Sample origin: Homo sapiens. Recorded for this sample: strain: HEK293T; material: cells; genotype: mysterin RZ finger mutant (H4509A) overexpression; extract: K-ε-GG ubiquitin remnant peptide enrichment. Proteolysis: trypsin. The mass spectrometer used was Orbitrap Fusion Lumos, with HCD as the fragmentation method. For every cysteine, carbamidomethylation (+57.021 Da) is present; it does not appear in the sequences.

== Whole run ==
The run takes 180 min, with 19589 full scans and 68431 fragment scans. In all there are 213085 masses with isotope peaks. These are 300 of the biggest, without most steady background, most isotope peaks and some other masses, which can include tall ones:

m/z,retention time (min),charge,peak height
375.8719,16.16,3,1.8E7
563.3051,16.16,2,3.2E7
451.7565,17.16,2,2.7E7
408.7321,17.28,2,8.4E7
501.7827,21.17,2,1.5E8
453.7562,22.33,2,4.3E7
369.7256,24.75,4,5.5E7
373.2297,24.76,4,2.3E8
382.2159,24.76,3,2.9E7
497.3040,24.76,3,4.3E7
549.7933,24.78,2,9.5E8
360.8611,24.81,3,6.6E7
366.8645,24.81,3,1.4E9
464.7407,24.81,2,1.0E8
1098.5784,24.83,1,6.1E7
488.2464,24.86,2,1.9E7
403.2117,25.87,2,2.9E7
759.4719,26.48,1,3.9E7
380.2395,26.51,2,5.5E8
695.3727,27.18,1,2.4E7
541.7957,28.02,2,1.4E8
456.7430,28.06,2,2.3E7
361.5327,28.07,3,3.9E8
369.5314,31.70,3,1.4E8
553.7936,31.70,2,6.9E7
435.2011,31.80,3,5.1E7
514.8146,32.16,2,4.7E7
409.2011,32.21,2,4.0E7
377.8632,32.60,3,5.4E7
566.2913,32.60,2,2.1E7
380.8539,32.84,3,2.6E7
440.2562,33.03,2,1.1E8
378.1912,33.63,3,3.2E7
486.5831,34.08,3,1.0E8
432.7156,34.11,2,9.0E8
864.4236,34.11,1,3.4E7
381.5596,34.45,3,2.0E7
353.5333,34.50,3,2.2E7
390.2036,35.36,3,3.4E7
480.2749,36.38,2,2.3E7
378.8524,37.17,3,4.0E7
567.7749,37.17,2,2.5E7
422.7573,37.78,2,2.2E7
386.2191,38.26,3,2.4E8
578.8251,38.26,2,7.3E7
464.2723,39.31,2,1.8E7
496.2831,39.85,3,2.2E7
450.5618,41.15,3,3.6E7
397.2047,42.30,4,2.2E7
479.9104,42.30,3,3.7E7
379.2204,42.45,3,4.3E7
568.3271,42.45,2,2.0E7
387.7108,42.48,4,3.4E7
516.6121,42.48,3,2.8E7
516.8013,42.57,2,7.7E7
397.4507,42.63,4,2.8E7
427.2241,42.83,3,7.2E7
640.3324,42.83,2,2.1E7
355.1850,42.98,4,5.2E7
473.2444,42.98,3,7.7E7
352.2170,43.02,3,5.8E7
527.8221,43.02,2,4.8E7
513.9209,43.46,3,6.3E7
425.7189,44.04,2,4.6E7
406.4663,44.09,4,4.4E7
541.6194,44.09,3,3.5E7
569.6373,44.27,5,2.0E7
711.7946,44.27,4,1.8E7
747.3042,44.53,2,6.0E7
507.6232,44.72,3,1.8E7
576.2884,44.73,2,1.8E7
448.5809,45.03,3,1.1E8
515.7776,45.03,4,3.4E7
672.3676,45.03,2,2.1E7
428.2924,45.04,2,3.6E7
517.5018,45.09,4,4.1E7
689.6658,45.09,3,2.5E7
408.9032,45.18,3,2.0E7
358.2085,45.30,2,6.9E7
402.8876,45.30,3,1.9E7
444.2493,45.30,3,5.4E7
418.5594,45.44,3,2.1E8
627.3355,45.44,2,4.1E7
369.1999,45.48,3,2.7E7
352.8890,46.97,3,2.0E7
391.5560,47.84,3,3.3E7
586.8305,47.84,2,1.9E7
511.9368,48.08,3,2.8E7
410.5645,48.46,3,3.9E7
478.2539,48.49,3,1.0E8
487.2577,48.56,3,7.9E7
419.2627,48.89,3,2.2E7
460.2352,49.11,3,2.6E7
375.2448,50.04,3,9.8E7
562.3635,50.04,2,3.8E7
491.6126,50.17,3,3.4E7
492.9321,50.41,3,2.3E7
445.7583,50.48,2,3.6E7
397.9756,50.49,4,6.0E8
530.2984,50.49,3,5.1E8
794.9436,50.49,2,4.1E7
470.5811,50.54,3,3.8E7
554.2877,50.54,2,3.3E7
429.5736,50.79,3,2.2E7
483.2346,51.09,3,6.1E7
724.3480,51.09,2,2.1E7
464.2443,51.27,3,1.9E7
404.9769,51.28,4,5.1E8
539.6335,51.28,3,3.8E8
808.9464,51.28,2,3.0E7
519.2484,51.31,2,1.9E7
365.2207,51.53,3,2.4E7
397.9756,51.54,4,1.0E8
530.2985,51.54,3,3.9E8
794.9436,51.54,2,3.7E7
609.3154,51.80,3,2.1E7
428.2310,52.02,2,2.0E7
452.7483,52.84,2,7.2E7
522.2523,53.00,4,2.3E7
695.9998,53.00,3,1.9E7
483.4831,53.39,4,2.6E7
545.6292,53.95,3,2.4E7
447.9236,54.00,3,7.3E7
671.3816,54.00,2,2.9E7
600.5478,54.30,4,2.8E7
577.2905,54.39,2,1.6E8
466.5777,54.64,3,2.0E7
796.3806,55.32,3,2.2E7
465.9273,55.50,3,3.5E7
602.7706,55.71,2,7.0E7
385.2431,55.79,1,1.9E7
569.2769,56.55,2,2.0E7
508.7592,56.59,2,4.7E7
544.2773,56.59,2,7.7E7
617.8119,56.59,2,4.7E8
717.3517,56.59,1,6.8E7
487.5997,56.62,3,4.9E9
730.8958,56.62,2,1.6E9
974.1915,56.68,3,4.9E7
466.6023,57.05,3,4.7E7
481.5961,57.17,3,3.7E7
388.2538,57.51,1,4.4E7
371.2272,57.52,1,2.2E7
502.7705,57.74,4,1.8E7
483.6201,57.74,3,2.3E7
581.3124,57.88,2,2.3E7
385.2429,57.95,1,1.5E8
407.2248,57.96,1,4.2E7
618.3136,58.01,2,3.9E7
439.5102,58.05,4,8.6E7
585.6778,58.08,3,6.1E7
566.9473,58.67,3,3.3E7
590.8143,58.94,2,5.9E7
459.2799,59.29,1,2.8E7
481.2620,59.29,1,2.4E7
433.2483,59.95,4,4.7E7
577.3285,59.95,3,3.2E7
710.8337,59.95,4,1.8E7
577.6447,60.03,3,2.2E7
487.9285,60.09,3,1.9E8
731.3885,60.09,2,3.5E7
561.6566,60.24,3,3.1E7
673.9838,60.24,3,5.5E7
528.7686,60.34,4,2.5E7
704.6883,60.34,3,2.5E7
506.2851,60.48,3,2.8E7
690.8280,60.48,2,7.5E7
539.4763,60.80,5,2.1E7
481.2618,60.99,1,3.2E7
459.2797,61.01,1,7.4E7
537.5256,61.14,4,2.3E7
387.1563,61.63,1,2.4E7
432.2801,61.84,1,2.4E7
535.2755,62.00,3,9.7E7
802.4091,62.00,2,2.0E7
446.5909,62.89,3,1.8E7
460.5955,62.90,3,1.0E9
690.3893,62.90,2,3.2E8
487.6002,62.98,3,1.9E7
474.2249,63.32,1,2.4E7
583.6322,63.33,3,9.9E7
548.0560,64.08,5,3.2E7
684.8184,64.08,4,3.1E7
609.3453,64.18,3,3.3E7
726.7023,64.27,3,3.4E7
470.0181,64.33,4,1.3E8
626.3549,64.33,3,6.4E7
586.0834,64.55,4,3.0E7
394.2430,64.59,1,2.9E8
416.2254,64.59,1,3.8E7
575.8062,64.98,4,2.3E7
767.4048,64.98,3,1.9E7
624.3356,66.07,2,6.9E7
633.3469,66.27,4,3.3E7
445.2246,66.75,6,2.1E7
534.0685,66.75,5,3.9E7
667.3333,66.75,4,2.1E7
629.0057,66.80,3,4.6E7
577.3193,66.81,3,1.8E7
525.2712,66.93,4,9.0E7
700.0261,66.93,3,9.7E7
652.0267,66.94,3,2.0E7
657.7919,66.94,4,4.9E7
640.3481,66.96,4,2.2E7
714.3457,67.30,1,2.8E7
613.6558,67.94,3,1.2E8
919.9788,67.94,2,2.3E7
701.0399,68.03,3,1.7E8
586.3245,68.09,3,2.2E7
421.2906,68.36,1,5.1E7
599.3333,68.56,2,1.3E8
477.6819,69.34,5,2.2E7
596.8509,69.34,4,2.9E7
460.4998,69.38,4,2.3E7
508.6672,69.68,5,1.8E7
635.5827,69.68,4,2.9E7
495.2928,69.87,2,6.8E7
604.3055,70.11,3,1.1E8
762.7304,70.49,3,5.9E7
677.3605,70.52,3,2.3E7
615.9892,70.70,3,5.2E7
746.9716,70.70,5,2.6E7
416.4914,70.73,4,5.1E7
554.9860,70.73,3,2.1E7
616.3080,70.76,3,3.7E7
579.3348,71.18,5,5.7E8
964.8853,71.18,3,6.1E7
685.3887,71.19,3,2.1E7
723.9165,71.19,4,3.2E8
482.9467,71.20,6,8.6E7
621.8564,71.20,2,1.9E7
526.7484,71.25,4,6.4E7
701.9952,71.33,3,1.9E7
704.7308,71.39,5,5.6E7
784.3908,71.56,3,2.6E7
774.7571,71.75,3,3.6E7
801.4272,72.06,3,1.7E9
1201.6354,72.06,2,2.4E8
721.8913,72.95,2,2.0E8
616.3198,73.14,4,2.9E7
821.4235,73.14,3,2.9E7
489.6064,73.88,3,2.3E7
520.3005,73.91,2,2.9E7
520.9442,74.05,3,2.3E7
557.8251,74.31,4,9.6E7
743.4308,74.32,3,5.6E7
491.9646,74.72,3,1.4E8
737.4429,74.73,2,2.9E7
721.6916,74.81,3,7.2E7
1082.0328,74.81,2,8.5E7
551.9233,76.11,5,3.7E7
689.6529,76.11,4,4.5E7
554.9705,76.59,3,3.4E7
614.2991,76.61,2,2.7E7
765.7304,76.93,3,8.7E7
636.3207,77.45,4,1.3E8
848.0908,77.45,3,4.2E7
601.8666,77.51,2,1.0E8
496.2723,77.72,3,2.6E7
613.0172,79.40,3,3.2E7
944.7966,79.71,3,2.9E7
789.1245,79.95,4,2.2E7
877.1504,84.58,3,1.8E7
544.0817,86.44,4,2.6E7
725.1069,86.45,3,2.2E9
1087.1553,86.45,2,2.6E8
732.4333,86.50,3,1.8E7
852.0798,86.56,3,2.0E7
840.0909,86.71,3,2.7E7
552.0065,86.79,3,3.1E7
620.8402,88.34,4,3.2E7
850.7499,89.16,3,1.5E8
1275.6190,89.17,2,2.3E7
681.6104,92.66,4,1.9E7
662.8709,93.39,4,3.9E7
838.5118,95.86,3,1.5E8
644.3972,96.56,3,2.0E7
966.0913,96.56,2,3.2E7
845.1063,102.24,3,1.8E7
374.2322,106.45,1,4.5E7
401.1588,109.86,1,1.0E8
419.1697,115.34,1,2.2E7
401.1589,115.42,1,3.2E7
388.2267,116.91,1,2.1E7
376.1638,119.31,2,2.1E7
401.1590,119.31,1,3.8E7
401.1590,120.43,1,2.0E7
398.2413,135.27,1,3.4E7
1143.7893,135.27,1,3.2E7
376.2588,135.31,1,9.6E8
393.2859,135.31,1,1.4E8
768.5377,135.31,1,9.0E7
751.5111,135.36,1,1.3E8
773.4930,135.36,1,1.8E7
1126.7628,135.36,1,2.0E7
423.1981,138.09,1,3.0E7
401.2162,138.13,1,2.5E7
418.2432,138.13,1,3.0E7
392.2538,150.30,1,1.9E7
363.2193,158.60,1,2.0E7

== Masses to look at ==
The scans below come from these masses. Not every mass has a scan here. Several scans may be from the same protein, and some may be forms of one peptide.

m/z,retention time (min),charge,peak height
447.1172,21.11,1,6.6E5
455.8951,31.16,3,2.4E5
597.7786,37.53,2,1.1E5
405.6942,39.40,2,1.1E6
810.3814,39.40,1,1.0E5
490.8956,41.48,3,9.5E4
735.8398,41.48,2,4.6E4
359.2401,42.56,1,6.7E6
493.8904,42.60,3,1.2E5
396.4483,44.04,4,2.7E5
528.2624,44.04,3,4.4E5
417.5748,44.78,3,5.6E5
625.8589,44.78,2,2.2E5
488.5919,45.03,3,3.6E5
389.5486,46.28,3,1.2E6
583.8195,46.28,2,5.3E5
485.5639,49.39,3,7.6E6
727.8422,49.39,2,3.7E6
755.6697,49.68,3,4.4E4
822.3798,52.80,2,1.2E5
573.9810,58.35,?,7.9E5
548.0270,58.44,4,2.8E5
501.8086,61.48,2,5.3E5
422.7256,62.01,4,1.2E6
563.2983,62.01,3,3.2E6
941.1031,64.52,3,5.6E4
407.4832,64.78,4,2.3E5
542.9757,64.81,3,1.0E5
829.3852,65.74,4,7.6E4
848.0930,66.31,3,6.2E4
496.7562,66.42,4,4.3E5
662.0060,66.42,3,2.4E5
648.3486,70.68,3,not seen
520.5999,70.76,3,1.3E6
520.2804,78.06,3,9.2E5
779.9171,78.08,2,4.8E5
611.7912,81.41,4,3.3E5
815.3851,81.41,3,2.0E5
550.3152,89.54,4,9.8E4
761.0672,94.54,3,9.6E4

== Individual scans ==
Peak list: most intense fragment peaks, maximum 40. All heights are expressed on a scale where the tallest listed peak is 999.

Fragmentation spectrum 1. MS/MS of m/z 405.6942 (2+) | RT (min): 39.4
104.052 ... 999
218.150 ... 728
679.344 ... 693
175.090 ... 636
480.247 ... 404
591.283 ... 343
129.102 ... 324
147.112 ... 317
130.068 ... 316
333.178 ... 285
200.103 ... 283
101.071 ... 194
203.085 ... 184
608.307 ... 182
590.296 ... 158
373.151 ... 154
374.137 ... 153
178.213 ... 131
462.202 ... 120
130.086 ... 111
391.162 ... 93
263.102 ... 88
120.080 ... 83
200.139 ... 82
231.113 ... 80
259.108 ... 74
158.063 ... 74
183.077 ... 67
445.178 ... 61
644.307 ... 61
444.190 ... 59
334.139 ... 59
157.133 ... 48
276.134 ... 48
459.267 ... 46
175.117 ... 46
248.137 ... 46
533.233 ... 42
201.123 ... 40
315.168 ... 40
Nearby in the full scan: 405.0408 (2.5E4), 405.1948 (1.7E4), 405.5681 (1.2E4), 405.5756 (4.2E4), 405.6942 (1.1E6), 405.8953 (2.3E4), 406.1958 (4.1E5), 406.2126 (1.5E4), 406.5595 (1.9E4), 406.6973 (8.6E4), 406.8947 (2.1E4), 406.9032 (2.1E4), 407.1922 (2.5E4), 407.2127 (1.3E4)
Possible sequences:
  MAQFDAK, probability 0.99
Protein: Elongation factor 1-gamma (EEF1G, P26641)
Peak annotations: 104.052 -> imm M; 218.150 -> y2+; 679.344 -> y6+; 175.090 -> a2+; 480.247 -> y4+; 591.283 -> y5-NH3+; 129.102 -> y1-H2O+; 147.112 -> y1+; 333.178 -> y3+; 200.103 -> AQ internal; 101.071 -> imm Q; 203.085 -> b2+; 608.307 -> y5+; 590.296 -> y5-H2O+; 462.202 -> AQFD internal; 130.086 -> y1-NH3+; 391.162 -> QFD internal; 263.102 -> FD internal; 120.080 -> imm F; 200.139 -> y2-H2O+; 334.139 -> FDA internal; 276.134 -> QF internal; 201.123 -> y2-NH3+; 315.168 -> y3-H2O+

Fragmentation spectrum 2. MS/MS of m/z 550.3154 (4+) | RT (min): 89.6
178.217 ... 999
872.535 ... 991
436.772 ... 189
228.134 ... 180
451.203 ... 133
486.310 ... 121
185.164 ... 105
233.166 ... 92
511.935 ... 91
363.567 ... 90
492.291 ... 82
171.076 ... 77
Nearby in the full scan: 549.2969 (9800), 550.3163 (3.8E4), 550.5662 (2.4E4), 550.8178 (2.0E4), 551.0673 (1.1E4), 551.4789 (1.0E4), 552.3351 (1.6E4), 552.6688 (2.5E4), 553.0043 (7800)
Possible sequences:
  NNEVKNALSRTVSK(gg)ALALR, probability 0.60
  something unlisted, probability 0.40
Protein: Olfactory receptor 10A2 (OR10A2, Q9H208), if the peptide is right
Peak annotations: 872.535 -> y7+; 436.772 -> y7++; 486.310 -> y8++

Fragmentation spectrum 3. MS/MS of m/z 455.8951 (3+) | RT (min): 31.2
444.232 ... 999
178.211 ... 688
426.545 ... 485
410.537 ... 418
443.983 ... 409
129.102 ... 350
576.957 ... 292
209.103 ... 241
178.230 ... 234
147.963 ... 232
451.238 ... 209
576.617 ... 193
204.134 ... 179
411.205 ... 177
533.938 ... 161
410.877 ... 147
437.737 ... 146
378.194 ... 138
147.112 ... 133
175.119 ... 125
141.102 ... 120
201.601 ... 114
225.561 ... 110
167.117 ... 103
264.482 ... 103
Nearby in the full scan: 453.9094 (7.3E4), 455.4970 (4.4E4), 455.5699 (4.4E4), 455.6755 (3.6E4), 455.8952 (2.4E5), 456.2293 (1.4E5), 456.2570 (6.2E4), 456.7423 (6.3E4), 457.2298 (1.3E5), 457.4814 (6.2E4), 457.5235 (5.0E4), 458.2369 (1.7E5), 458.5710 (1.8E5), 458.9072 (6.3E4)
Possible sequences: no confident match

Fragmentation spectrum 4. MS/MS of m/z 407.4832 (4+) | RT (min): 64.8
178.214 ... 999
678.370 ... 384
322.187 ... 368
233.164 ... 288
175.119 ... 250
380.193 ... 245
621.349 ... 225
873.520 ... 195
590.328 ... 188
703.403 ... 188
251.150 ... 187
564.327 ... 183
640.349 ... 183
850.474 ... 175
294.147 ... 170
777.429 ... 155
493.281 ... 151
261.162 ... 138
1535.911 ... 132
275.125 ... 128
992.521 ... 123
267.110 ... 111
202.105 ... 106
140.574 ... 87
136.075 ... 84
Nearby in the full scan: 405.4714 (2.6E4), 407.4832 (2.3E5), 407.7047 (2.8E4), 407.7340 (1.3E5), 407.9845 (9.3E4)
Possible sequences:
  FLLHEPIVNK(gg)FR, probability 0.99
Protein: Pescadillo homolog (PES1, O00541)
Peak annotations: 678.370 -> y4+; 322.187 -> y2+; 233.164 -> a2+; 175.119 -> y1+; 380.193 -> LHE internal; 564.327 -> y3+; 640.349 -> b5+; 850.474 -> b7+; 777.429 -> y5+; 493.281 -> LLHE internal; 261.162 -> b2+

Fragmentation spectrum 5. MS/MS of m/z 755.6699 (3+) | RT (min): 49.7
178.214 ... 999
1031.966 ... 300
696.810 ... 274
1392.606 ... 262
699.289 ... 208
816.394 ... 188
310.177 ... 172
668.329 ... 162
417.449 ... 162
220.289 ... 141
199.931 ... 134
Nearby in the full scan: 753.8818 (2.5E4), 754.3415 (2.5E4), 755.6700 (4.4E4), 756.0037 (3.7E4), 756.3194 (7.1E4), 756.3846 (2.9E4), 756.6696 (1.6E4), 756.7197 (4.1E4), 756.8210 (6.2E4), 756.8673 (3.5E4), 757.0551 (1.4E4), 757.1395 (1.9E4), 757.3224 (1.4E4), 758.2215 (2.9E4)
Possible sequences:
  AMGK(gg)AYHPGCFTCVVCHR, probability 0.60
  something unlisted, probability 0.40
Protein: Thyroid receptor-interacting protein 6 (TRIP6, Q15654), if the peptide is right
Peak annotations: 1031.966 -> y16++; 696.810 -> y11++; 1392.606 -> y11+

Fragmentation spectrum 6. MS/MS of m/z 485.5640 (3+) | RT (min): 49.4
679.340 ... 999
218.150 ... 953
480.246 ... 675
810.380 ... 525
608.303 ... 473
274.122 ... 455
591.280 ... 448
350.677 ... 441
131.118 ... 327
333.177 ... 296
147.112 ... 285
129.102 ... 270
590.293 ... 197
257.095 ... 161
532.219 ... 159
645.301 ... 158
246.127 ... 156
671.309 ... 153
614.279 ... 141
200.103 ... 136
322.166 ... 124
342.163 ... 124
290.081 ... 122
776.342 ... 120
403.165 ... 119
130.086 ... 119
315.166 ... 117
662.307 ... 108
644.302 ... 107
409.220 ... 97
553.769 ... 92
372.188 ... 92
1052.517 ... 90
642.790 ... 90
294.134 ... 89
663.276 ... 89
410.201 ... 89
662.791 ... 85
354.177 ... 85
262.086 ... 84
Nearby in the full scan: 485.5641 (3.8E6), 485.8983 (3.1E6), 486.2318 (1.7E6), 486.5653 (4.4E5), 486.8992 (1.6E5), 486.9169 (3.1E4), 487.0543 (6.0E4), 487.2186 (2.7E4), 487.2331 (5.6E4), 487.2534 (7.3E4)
Against scan 1, this peptide measures about 644.30 Da heavier. The peaks in common include that scan's y1+, y2+, y3+, y4+, y5+ and y6+.
Possible sequences:
  LCEK(gg)MAQFDAK, probability 0.99
Protein: Elongation factor 1-gamma (EEF1G, P26641)
Peak annotations: 679.340 -> y6+; 218.150 -> y2+; 480.246 -> y4+; 810.380 -> y7+; 608.303 -> y5+; 274.122 -> b2+; 591.280 -> y9++; 333.177 -> y3+; 147.112 -> y1+; 129.102 -> y1-H2O+; 590.293 -> y5-H2O+; 532.219 -> CEK(gg) internal; 645.301 -> b4+; 246.127 -> a2+; 200.103 -> AQ internal; 290.081 -> CE internal; 776.342 -> b5+; 403.165 -> b3+; 130.086 -> y1-NH3+; 315.166 -> y3-H2O+; 662.307 -> y6-NH3+; 372.188 -> EK(gg) internal; 1052.517 -> y8+; 662.791 -> y10-NH3++; 354.177 -> EK(gg)-H2O internal; 262.086 -> CE-CO internal

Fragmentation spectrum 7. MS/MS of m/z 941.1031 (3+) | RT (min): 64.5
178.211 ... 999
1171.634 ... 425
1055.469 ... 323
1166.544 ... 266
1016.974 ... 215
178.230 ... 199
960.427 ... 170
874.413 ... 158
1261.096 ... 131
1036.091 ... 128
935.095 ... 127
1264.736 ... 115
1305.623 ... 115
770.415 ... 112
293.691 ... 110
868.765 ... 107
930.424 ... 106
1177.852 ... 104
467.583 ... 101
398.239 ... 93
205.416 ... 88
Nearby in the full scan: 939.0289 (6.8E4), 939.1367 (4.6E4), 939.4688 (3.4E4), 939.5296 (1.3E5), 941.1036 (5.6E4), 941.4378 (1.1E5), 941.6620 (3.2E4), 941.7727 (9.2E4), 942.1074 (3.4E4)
Possible sequences:
  EATSTGK(gg)LNQENEHIYNLWCSGR, probability 0.60
  something unlisted, probability 0.40
Protein: PAT complex subunit CCDC47 (CCDC47, Q96A33), if the peptide is right
Peak annotations: 1055.469 -> y8+; 1166.544 -> y18++; 1016.974 -> y16++; 960.427 -> y15++; 874.413 -> y7-H2O+; 935.095 -> precursor-H2O+++; 1305.623 -> y10+

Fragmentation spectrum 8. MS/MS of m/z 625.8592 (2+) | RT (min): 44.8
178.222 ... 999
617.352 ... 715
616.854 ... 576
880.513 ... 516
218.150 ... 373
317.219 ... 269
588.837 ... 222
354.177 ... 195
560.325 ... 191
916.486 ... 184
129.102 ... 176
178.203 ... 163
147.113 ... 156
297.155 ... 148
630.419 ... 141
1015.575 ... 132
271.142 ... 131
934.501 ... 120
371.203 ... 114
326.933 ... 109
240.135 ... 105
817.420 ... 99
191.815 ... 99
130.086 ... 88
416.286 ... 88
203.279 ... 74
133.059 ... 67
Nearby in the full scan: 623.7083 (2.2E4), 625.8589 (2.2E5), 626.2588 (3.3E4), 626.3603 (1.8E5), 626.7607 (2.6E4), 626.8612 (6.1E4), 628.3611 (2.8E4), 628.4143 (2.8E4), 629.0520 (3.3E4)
Possible sequences:
  QK(gg)SYTLVVAK, probability 0.99
Protein: Band 4.1-like protein 2 (EPB41L2, O43491)
Peak annotations: 617.352 -> precursor-H2O++ isotope; 616.854 -> precursor-H2O++; 880.513 -> y8+; 218.150 -> y2+; 317.219 -> y3+; 354.177 -> b2-NH3+; 916.486 -> b7-H2O+; 129.102 -> y1-H2O+; 147.113 -> y1+; 630.419 -> y6+; 934.501 -> b7+; 371.203 -> b2+; 817.420 -> b6-H2O+; 130.086 -> y1-NH3+; 416.286 -> y4+

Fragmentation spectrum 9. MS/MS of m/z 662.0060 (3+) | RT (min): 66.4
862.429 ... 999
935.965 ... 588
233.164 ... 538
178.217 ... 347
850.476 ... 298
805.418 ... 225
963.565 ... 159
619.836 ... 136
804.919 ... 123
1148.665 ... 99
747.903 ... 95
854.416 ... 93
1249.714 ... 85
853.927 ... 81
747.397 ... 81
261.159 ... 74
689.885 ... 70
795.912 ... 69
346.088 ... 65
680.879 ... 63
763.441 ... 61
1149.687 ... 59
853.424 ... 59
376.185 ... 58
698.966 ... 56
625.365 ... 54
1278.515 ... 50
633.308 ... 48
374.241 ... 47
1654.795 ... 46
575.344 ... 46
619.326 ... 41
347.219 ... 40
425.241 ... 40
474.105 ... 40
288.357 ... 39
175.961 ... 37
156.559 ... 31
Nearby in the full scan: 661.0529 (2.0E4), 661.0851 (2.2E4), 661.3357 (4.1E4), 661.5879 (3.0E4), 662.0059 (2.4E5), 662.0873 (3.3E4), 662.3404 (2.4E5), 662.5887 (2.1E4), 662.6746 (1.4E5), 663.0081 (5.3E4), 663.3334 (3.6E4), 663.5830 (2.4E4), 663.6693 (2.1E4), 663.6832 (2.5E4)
Possible sequences:
  LFDDDETGKISFK(gg)NLK, probability 0.99
Protein: Centrin-2 (CETN2, P41208) (or a close relative)
Peak annotations: 862.429 -> y14++; 935.965 -> y15++; 233.164 -> a2+; 850.476 -> y6+; 805.418 -> y13++ isotope; 963.565 -> y7+; 804.919 -> y13++; 1148.665 -> y9+; 747.903 -> y12++ isotope; 1249.714 -> y10+; 853.927 -> y14-NH3++; 747.397 -> y12++; 261.159 -> b2+; 689.885 -> y11++; 795.912 -> y13-H2O++; 346.088 -> DDD internal; 680.879 -> y11-H2O++; 763.441 -> y5+; 853.424 -> y14-H2O++; 376.185 -> b3+; 625.365 -> y10++; 374.241 -> y3+

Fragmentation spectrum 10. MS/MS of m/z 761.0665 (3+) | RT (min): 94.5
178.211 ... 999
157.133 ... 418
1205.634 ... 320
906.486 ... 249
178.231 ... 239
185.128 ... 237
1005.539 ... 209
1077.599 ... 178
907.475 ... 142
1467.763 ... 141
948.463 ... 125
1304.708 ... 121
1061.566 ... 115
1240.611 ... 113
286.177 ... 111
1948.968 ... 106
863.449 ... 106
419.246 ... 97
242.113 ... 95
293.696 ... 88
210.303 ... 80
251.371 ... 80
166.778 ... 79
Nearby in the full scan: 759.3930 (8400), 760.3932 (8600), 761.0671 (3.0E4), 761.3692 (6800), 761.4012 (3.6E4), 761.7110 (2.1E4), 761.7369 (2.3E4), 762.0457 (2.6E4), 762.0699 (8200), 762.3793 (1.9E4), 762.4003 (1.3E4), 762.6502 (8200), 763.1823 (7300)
Possible sequences:
  AITTGLQEYVEAVSFQHFIK, probability 0.90
Protein: Translin-associated protein X (TSNAX, Q99598)
Peak annotations: 157.133 -> a2+; 1205.634 -> y10+; 906.486 -> y7+; 185.128 -> b2+; 1005.539 -> y8+; 1467.763 -> y12+; 1304.708 -> y11+; 286.177 -> b3+

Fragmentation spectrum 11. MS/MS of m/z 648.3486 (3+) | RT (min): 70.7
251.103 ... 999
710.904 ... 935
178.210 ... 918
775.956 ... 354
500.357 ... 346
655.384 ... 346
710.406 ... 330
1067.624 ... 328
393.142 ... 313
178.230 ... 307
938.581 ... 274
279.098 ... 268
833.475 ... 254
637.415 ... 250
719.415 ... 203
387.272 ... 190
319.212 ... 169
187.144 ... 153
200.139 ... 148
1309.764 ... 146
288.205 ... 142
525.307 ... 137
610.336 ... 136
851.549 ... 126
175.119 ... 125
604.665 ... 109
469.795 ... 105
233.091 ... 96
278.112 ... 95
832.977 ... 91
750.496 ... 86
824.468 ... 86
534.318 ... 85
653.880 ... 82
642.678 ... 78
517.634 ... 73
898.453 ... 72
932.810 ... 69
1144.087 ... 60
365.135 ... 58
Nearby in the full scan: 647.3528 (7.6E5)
Possible sequences: unidentified

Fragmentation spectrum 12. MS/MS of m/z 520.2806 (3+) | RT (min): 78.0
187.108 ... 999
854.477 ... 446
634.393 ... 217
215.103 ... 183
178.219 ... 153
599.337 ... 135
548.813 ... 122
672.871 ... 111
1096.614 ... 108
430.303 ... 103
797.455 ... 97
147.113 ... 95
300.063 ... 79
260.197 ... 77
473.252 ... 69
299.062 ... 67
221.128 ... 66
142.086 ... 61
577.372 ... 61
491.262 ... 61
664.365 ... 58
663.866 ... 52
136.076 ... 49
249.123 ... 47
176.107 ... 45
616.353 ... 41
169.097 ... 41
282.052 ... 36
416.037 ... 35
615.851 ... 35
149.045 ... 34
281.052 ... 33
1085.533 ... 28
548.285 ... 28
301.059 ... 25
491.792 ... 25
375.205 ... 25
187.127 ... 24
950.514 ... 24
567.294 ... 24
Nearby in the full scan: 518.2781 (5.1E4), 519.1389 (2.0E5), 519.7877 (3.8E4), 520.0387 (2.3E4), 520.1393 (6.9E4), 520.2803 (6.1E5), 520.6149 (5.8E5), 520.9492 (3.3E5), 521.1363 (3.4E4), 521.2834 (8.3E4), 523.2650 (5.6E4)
Possible sequences:
  DVFTK(gg)GYGFGLIK, probability 0.99
Protein: Non-selective voltage-gated ion channel VDAC1 (VDAC1, P21796)
Peak annotations: 187.108 -> a2+; 854.477 -> y8+; 634.393 -> y6+; 215.103 -> b2+; 599.337 -> y10++; 548.813 -> y9++; 672.871 -> y11++; 1096.614 -> y9+; 430.303 -> y4+; 797.455 -> y7+; 147.113 -> y1+; 260.197 -> y2+; 473.252 -> FTK(gg)-H2O internal; 221.128 -> FT-CO internal; 577.372 -> y5+; 491.262 -> FTK(gg) internal; 664.365 -> y11-H2O++ isotope; 663.866 -> y11-H2O++; 136.076 -> imm Y; 249.123 -> FT internal; 548.285 -> FTK(gg)G internal; 375.205 -> GFGL internal

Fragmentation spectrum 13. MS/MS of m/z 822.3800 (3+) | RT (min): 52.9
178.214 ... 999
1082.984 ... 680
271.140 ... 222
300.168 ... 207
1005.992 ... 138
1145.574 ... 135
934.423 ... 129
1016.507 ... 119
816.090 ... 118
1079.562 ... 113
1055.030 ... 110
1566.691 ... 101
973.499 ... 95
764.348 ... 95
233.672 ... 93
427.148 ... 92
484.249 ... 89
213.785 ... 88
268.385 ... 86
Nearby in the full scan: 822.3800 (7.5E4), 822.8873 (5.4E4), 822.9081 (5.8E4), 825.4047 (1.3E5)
Possible sequences: no peptide assigned

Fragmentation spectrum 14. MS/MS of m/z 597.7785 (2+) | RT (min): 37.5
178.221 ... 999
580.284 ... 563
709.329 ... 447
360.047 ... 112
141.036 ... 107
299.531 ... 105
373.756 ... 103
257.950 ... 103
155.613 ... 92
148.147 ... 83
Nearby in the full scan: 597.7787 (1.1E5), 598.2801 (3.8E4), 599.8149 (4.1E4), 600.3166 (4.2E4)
Possible sequences:
  (ac)-SNK(gg)EGSGGFR, probability 0.60
  something unlisted, probability 0.40
Protein: Translin-associated protein X (TSNAX, Q99598), if the peptide is right
Peak annotations: 580.284 -> y6+; 709.329 -> y7+

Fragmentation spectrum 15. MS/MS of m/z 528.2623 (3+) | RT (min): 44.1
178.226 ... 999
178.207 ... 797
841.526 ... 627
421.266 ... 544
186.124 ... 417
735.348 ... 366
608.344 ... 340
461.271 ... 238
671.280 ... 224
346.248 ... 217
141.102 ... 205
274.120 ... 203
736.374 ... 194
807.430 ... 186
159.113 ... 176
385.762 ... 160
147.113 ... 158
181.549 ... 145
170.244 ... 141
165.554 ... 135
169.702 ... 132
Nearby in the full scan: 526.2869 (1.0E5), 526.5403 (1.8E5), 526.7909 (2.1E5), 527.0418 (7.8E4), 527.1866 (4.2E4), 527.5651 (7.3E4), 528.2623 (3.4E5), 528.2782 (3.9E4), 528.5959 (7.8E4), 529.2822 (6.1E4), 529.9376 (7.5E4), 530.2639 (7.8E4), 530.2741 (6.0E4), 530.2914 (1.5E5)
Compared with scan 6, the neutral mass is about 128.09 Da heavier. Shared peaks include scan 6's b2+ and y1+. Moved by the same mass: that scan's y2+ to 346.248 (y3+ here), y3+ to 461.271 (y4+ here), y4+ to 608.344 (y5+ here), y6+ to 807.430 (y7+ here).
Possible sequences:
  LCEK(gg)MAQFDAKK, probability 0.99
Protein: Elongation factor 1-gamma (EEF1G, P26641)
Peak annotations: 735.348 -> y11++; 608.344 -> y5+; 461.271 -> y4+; 346.248 -> y3+; 274.120 -> b2+; 807.430 -> y7+; 147.113 -> y1+

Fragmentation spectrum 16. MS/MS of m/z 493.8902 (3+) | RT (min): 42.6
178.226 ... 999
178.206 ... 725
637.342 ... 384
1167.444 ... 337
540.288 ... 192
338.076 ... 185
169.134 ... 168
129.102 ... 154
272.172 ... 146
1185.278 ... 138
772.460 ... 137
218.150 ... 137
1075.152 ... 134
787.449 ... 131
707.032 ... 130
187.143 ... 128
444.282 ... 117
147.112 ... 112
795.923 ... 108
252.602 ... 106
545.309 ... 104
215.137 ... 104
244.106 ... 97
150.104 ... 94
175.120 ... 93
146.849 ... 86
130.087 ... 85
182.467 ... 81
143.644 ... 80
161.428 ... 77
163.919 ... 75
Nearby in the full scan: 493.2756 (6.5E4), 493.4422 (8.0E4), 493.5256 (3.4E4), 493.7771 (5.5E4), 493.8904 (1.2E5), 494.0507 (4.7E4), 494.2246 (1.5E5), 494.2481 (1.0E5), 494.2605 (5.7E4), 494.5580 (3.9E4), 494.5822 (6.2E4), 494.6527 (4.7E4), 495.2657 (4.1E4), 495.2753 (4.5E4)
Possible sequences: unknown

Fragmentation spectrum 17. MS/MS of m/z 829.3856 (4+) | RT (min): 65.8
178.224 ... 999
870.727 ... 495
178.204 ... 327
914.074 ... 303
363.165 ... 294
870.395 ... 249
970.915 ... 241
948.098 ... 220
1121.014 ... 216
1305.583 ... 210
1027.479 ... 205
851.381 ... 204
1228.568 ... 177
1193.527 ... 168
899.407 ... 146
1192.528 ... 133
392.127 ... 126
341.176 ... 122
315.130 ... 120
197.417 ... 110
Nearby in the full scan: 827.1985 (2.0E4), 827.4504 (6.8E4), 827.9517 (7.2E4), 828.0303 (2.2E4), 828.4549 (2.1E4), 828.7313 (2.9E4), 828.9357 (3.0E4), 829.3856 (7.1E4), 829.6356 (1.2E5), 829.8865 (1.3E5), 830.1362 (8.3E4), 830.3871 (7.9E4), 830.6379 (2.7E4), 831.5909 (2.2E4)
Possible sequences:
  YAQLVMGPAGSGK(gg)STYCATMVQHCEALNR, probability 0.90
Protein: GPN-loop GTPase 3 (GPN3, Q9UHW5)
Peak annotations: 870.727 -> y23+++ isotope; 914.074 -> y24+++; 363.165 -> b3+; 870.395 -> y23+++; 970.915 -> y16++; 948.098 -> b25+++; 1027.479 -> y8+; 851.381 -> y22+++; 899.407 -> y7+; 1192.528 -> y20++

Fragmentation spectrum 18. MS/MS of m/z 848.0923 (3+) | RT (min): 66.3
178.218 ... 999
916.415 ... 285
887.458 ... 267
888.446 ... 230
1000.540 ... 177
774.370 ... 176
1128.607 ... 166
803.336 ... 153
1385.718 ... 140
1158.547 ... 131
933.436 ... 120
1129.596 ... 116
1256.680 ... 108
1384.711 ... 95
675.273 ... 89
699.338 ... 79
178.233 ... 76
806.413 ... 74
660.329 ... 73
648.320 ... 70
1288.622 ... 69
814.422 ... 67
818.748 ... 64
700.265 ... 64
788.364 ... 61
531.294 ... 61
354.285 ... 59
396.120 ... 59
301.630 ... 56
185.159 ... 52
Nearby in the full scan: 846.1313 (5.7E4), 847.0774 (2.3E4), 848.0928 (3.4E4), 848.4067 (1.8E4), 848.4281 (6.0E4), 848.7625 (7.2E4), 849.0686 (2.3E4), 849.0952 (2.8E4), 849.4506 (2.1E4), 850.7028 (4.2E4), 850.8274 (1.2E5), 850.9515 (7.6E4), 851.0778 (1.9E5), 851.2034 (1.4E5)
Possible sequences:
  (pyro)-QRYEDQLK(gg)QQQLLNEENLR, probability 0.99
Protein: ATPase family AAA domain-containing protein 3A (ATAD3A, Q9NVI7) (or a close relative)
Peak annotations: 916.415 -> b7+; 887.458 -> y7+; 1000.540 -> y8+; 774.370 -> y6+; 1128.607 -> y9+; 803.336 -> b6+; 1385.718 -> y11+ isotope; 1158.547 -> b8+; 1256.680 -> y10+; 1384.711 -> y11+; 675.273 -> b5+; 699.338 -> b10-NH3++; 660.329 -> y5+; 531.294 -> y4+

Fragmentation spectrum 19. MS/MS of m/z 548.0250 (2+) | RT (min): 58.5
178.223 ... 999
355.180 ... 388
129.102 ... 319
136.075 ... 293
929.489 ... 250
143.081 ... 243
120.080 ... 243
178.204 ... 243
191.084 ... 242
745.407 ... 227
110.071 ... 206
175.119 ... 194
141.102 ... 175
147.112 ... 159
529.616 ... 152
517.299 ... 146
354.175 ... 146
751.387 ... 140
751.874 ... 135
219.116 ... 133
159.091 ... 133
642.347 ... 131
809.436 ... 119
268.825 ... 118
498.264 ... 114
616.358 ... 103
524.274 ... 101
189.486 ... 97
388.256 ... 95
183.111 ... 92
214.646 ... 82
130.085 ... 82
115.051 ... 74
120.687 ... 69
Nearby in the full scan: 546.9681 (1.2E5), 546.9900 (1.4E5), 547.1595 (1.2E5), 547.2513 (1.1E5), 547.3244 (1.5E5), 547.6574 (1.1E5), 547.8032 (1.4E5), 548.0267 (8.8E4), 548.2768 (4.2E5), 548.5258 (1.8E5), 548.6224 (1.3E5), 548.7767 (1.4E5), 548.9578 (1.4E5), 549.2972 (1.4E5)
Possible sequences: unknown

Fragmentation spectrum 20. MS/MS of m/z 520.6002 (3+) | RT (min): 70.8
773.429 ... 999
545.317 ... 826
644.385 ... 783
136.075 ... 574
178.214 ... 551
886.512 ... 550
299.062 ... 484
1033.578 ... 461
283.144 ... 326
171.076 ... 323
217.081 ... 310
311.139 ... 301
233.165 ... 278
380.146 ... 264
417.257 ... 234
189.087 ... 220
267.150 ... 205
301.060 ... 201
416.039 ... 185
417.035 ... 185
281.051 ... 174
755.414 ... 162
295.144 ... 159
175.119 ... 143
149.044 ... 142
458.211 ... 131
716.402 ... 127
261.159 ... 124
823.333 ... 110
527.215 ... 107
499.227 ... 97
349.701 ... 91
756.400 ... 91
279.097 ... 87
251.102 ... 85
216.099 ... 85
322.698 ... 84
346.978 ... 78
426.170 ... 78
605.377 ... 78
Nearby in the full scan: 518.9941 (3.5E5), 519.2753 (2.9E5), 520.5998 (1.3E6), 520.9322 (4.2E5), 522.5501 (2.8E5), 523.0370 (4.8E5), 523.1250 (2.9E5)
Possible sequences:
  TDYFFLEVQK(gg)R, probability 0.99
Protein: Zinc finger ZZ-type and EF-hand domain-containing protein 1 (ZZEF1, O43149)
Peak annotations: 773.429 -> y5+; 545.317 -> y3+; 644.385 -> y4+; 136.075 -> imm Y; 886.512 -> y6+; 1033.578 -> y7+; 283.144 -> YF-CO internal; 217.081 -> b2+; 311.139 -> YF internal; 233.165 -> FL-CO internal; 380.146 -> b3+; 417.257 -> y2+; 189.087 -> a2+; 267.150 -> FF-CO internal; 755.414 -> y5-H2O+; 295.144 -> FF internal; 175.119 -> y1+; 458.211 -> YFF internal; 261.159 -> FL internal; 527.215 -> b4+; 756.400 -> y5-NH3+; 279.097 -> DY internal; 251.102 -> DY-CO internal; 322.698 -> y4++; 426.170 -> DYF internal

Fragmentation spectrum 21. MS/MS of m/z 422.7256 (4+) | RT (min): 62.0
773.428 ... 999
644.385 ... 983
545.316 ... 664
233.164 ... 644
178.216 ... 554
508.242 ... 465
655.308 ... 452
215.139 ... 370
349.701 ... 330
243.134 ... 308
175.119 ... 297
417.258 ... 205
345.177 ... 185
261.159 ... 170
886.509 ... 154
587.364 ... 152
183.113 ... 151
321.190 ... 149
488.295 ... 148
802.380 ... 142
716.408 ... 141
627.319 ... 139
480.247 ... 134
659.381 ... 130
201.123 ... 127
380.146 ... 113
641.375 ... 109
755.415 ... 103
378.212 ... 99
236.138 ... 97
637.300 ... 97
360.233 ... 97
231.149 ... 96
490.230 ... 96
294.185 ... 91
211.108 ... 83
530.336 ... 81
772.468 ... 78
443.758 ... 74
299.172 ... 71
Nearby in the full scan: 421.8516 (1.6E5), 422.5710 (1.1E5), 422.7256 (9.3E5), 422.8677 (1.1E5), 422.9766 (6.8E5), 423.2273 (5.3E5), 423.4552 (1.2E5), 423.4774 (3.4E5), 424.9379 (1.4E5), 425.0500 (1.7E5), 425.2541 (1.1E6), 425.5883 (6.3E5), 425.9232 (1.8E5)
Compared with scan 20, the neutral mass is about 128.09 Da heavier. Recurring here: that scan's y1+, y2+, y3+, y4+, y5+ and y6+. Moved by the same mass: that scan's b2+ to 345.177 (b3+ here), b3+ to 508.242 (b4+ here), b4+ to 655.308 (b5+ here).
Possible sequences:
  KTDYFFLEVQK(gg)R, probability 0.99
Protein: Zinc finger ZZ-type and EF-hand domain-containing protein 1 (ZZEF1, O43149)
Peak annotations: 773.428 -> y5+; 644.385 -> y4+; 545.316 -> y3+; 233.164 -> FL-CO internal; 508.242 -> b4+; 655.308 -> b5+; 215.139 -> LE-CO internal; 243.134 -> LE internal; 175.119 -> y1+; 417.258 -> y2+; 345.177 -> b3+; 261.159 -> FL internal; 886.509 -> y6+; 802.380 -> b6+; 627.319 -> b10-H2O++; 480.247 -> a4+; 380.146 -> TDY internal; 755.415 -> y5-H2O+; 378.212 -> y5-H2O++; 637.300 -> b5-H2O+; 490.230 -> b4-H2O+; 443.758 -> y6++

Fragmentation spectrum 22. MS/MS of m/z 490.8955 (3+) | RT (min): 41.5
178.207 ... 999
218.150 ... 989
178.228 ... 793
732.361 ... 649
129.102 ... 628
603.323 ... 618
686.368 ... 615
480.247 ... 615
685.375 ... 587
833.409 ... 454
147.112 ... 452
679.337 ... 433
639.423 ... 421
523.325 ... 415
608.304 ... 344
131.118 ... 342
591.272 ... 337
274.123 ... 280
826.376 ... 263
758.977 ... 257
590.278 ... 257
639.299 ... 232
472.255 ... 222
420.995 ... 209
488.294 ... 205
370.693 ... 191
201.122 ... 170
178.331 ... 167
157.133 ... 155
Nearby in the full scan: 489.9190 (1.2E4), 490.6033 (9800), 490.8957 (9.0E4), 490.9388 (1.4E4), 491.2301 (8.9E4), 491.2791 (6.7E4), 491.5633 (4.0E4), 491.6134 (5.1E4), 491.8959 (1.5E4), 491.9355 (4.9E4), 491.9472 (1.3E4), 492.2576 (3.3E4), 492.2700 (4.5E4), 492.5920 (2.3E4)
Against scan 6, the neutral mass is about 15.99 Da heavier. The peaks in common include that scan's b2+, y1+, y2+, y4+, y5+ and y6+. Shifted by that mass: that scan's y7+ to 826.376.
Possible sequences:
  LCEK(gg)M(ox)AQFDAK, probability 0.99
Protein: Elongation factor 1-gamma (EEF1G, P26641)
Peak annotations: 218.150 -> y2+; 129.102 -> y1-H2O+; 480.247 -> y4+; 147.112 -> y1+; 679.337 -> y6+; 608.304 -> y5+; 591.272 -> y5-NH3+; 274.123 -> b2+; 826.376 -> y7+; 590.278 -> y9-H2O++; 201.122 -> y2-NH3+

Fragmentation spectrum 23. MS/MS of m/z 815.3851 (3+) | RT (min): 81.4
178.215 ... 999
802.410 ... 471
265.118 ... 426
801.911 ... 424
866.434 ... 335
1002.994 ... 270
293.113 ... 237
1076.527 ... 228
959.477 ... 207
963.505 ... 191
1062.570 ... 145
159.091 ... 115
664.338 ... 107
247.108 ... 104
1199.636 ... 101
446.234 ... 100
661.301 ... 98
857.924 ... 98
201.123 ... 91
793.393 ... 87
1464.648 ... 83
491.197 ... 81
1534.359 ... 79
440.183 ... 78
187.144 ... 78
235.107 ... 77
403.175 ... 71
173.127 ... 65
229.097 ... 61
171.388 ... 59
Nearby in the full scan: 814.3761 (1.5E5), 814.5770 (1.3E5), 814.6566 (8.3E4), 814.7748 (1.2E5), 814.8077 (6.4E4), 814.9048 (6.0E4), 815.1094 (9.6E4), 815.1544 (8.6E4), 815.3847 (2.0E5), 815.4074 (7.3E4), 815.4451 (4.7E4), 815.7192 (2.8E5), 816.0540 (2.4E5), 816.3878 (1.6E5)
Possible sequences:
  EYFSWEGAFQHVGK(gg)AFNQGK, probability 0.98
Protein: Elongation factor 1-gamma (EEF1G, P26641)
Peak annotations: 802.410 -> y14++ isotope; 265.118 -> a2+; 801.911 -> y14++; 866.434 -> y15++; 1002.994 -> y17++; 293.113 -> b2+; 1076.527 -> y18++; 959.477 -> y16++; 963.505 -> y8+; 1062.570 -> y9+; 159.091 -> imm W; 664.338 -> y6+; 1199.636 -> y10+; 446.234 -> y4+; 857.924 -> y15-NH3++; 793.393 -> y14-NH3++; 1464.648 -> b12-NH3+; 440.183 -> b3+; 235.107 -> FS internal

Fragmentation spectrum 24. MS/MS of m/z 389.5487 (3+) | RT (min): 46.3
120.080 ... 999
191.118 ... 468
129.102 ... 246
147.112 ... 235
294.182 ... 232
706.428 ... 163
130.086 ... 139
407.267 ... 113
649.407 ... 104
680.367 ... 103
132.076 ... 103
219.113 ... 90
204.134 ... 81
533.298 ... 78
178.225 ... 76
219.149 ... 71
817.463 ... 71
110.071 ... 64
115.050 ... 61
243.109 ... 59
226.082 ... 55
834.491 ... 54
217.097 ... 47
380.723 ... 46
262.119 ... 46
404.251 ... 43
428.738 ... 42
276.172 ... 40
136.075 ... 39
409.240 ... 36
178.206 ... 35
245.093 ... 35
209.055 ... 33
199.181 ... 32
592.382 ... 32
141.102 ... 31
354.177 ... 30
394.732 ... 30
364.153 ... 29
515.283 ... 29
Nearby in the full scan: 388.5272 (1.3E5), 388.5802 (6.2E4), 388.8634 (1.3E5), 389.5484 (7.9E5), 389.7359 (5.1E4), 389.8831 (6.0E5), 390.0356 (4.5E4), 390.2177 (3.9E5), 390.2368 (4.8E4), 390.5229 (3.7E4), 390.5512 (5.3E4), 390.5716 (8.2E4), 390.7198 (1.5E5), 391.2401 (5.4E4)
Possible sequences:
  AFNQGK(gg)IFK, probability 0.99
Protein: Elongation factor 1-gamma (EEF1G, P26641)
Peak annotations: 120.080 -> imm F; 191.118 -> a2+; 129.102 -> y1-H2O+; 147.112 -> y1+; 294.182 -> y2+; 706.428 -> y5+; 130.086 -> y1-NH3+; 407.267 -> y3+; 649.407 -> y4+; 219.113 -> b2+; 204.134 -> y3++; 817.463 -> y6-NH3+; 243.109 -> NQ internal; 834.491 -> y6+; 262.119 -> FN internal; 276.172 -> y2-H2O+; 409.240 -> y6-NH3++

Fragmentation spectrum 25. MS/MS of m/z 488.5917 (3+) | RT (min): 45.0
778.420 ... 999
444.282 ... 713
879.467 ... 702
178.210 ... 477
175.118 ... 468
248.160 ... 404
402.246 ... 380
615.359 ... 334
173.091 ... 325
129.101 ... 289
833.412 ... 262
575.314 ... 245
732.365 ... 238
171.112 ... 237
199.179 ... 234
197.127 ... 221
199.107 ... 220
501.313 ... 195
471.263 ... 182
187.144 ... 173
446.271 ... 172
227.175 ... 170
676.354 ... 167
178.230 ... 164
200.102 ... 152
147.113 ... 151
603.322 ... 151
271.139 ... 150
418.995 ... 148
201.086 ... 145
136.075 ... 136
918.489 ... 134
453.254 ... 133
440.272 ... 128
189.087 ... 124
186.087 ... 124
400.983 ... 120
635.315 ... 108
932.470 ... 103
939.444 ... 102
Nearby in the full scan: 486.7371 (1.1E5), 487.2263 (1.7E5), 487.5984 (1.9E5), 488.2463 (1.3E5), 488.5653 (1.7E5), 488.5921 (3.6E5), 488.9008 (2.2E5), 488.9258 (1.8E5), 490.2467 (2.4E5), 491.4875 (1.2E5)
Possible sequences:
  AQFAQK(gg)TEALSR, probability 0.90
Protein: Centrosomal protein of 85 kDa (CEP85, Q6P2H3)
Peak annotations: 175.118 -> y1+; 575.314 -> y5+; 446.271 -> y4+; 676.354 -> y6+; 200.102 -> b2+; 918.489 -> y7+

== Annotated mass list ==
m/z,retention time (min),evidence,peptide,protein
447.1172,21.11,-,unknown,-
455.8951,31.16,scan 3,unknown,-
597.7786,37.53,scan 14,(ac)-SNK(gg)EGSGGFR (uncertain),"TSNAX, if the peptide is right"
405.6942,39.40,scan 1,MAQFDAK,EEF1G
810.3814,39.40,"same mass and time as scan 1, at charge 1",MAQFDAK,EEF1G
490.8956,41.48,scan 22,LCEK(gg)M(ox)AQFDAK,EEF1G
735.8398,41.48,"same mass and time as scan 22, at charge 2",LCEK(gg)M(ox)AQFDAK,EEF1G
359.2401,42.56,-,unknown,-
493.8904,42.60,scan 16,unknown,-
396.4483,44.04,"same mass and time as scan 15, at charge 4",LCEK(gg)MAQFDAKK,EEF1G
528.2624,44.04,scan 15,LCEK(gg)MAQFDAKK,EEF1G
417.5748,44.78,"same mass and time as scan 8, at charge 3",QK(gg)SYTLVVAK,EPB41L2
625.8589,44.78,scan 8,QK(gg)SYTLVVAK,EPB41L2
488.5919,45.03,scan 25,AQFAQK(gg)TEALSR,CEP85
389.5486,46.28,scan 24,AFNQGK(gg)IFK,EEF1G
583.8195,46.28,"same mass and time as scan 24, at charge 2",AFNQGK(gg)IFK,EEF1G
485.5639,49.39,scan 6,LCEK(gg)MAQFDAK,EEF1G
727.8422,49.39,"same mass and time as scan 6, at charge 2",LCEK(gg)MAQFDAK,EEF1G
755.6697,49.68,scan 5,AMGK(gg)AYHPGCFTCVVCHR (uncertain),"TRIP6, if the peptide is right"
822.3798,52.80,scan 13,unknown,-
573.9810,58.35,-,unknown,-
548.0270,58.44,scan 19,unknown,-
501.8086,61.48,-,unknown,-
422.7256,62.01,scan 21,KTDYFFLEVQK(gg)R,ZZEF1
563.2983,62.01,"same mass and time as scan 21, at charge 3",KTDYFFLEVQK(gg)R,ZZEF1
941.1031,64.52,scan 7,EATSTGK(gg)LNQENEHIYNLWCSGR (uncertain),"CCDC47, if the peptide is right"
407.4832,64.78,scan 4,FLLHEPIVNK(gg)FR,PES1
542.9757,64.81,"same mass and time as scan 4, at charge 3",FLLHEPIVNK(gg)FR,PES1
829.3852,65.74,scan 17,YAQLVMGPAGSGK(gg)STYCATMVQHCEALNR,GPN3
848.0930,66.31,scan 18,(pyro)-QRYEDQLK(gg)QQQLLNEENLR,ATAD3A (or a close relative)
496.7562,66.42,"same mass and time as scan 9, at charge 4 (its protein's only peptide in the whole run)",LFDDDETGKISFK(gg)NLK,CETN2 (or a close relative) (rests on one peptide)
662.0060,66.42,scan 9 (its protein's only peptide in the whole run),LFDDDETGKISFK(gg)NLK,CETN2 (or a close relative) (rests on one peptide)
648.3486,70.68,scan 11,unknown,-
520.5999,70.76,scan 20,TDYFFLEVQK(gg)R,ZZEF1
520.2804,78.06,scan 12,DVFTK(gg)GYGFGLIK,VDAC1
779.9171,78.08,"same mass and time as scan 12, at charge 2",DVFTK(gg)GYGFGLIK,VDAC1
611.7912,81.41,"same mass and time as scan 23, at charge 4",EYFSWEGAFQHVGK(gg)AFNQGK,EEF1G
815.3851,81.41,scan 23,EYFSWEGAFQHVGK(gg)AFNQGK,EEF1G
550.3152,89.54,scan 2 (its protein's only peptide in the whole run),NNEVKNALSRTVSK(gg)ALALR (uncertain),"OR10A2, if the peptide is right (rests on one peptide)"
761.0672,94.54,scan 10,AITTGLQEYVEAVSFQHFIK,TSNAX

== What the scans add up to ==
- Scans 1, 6, 15, 22, 23 and 24: 5 peptides of Elongation factor 1-gamma (EEF1G, P26641). These scans cover residues 209-220 and 415-437 of its 437 residues.
- Scans 20 and 21: 2 peptides of Zinc finger ZZ-type and EF-hand domain-containing protein 1 (ZZEF1, O43149). These scans cover residues 2491-2502 of its 2961 residues.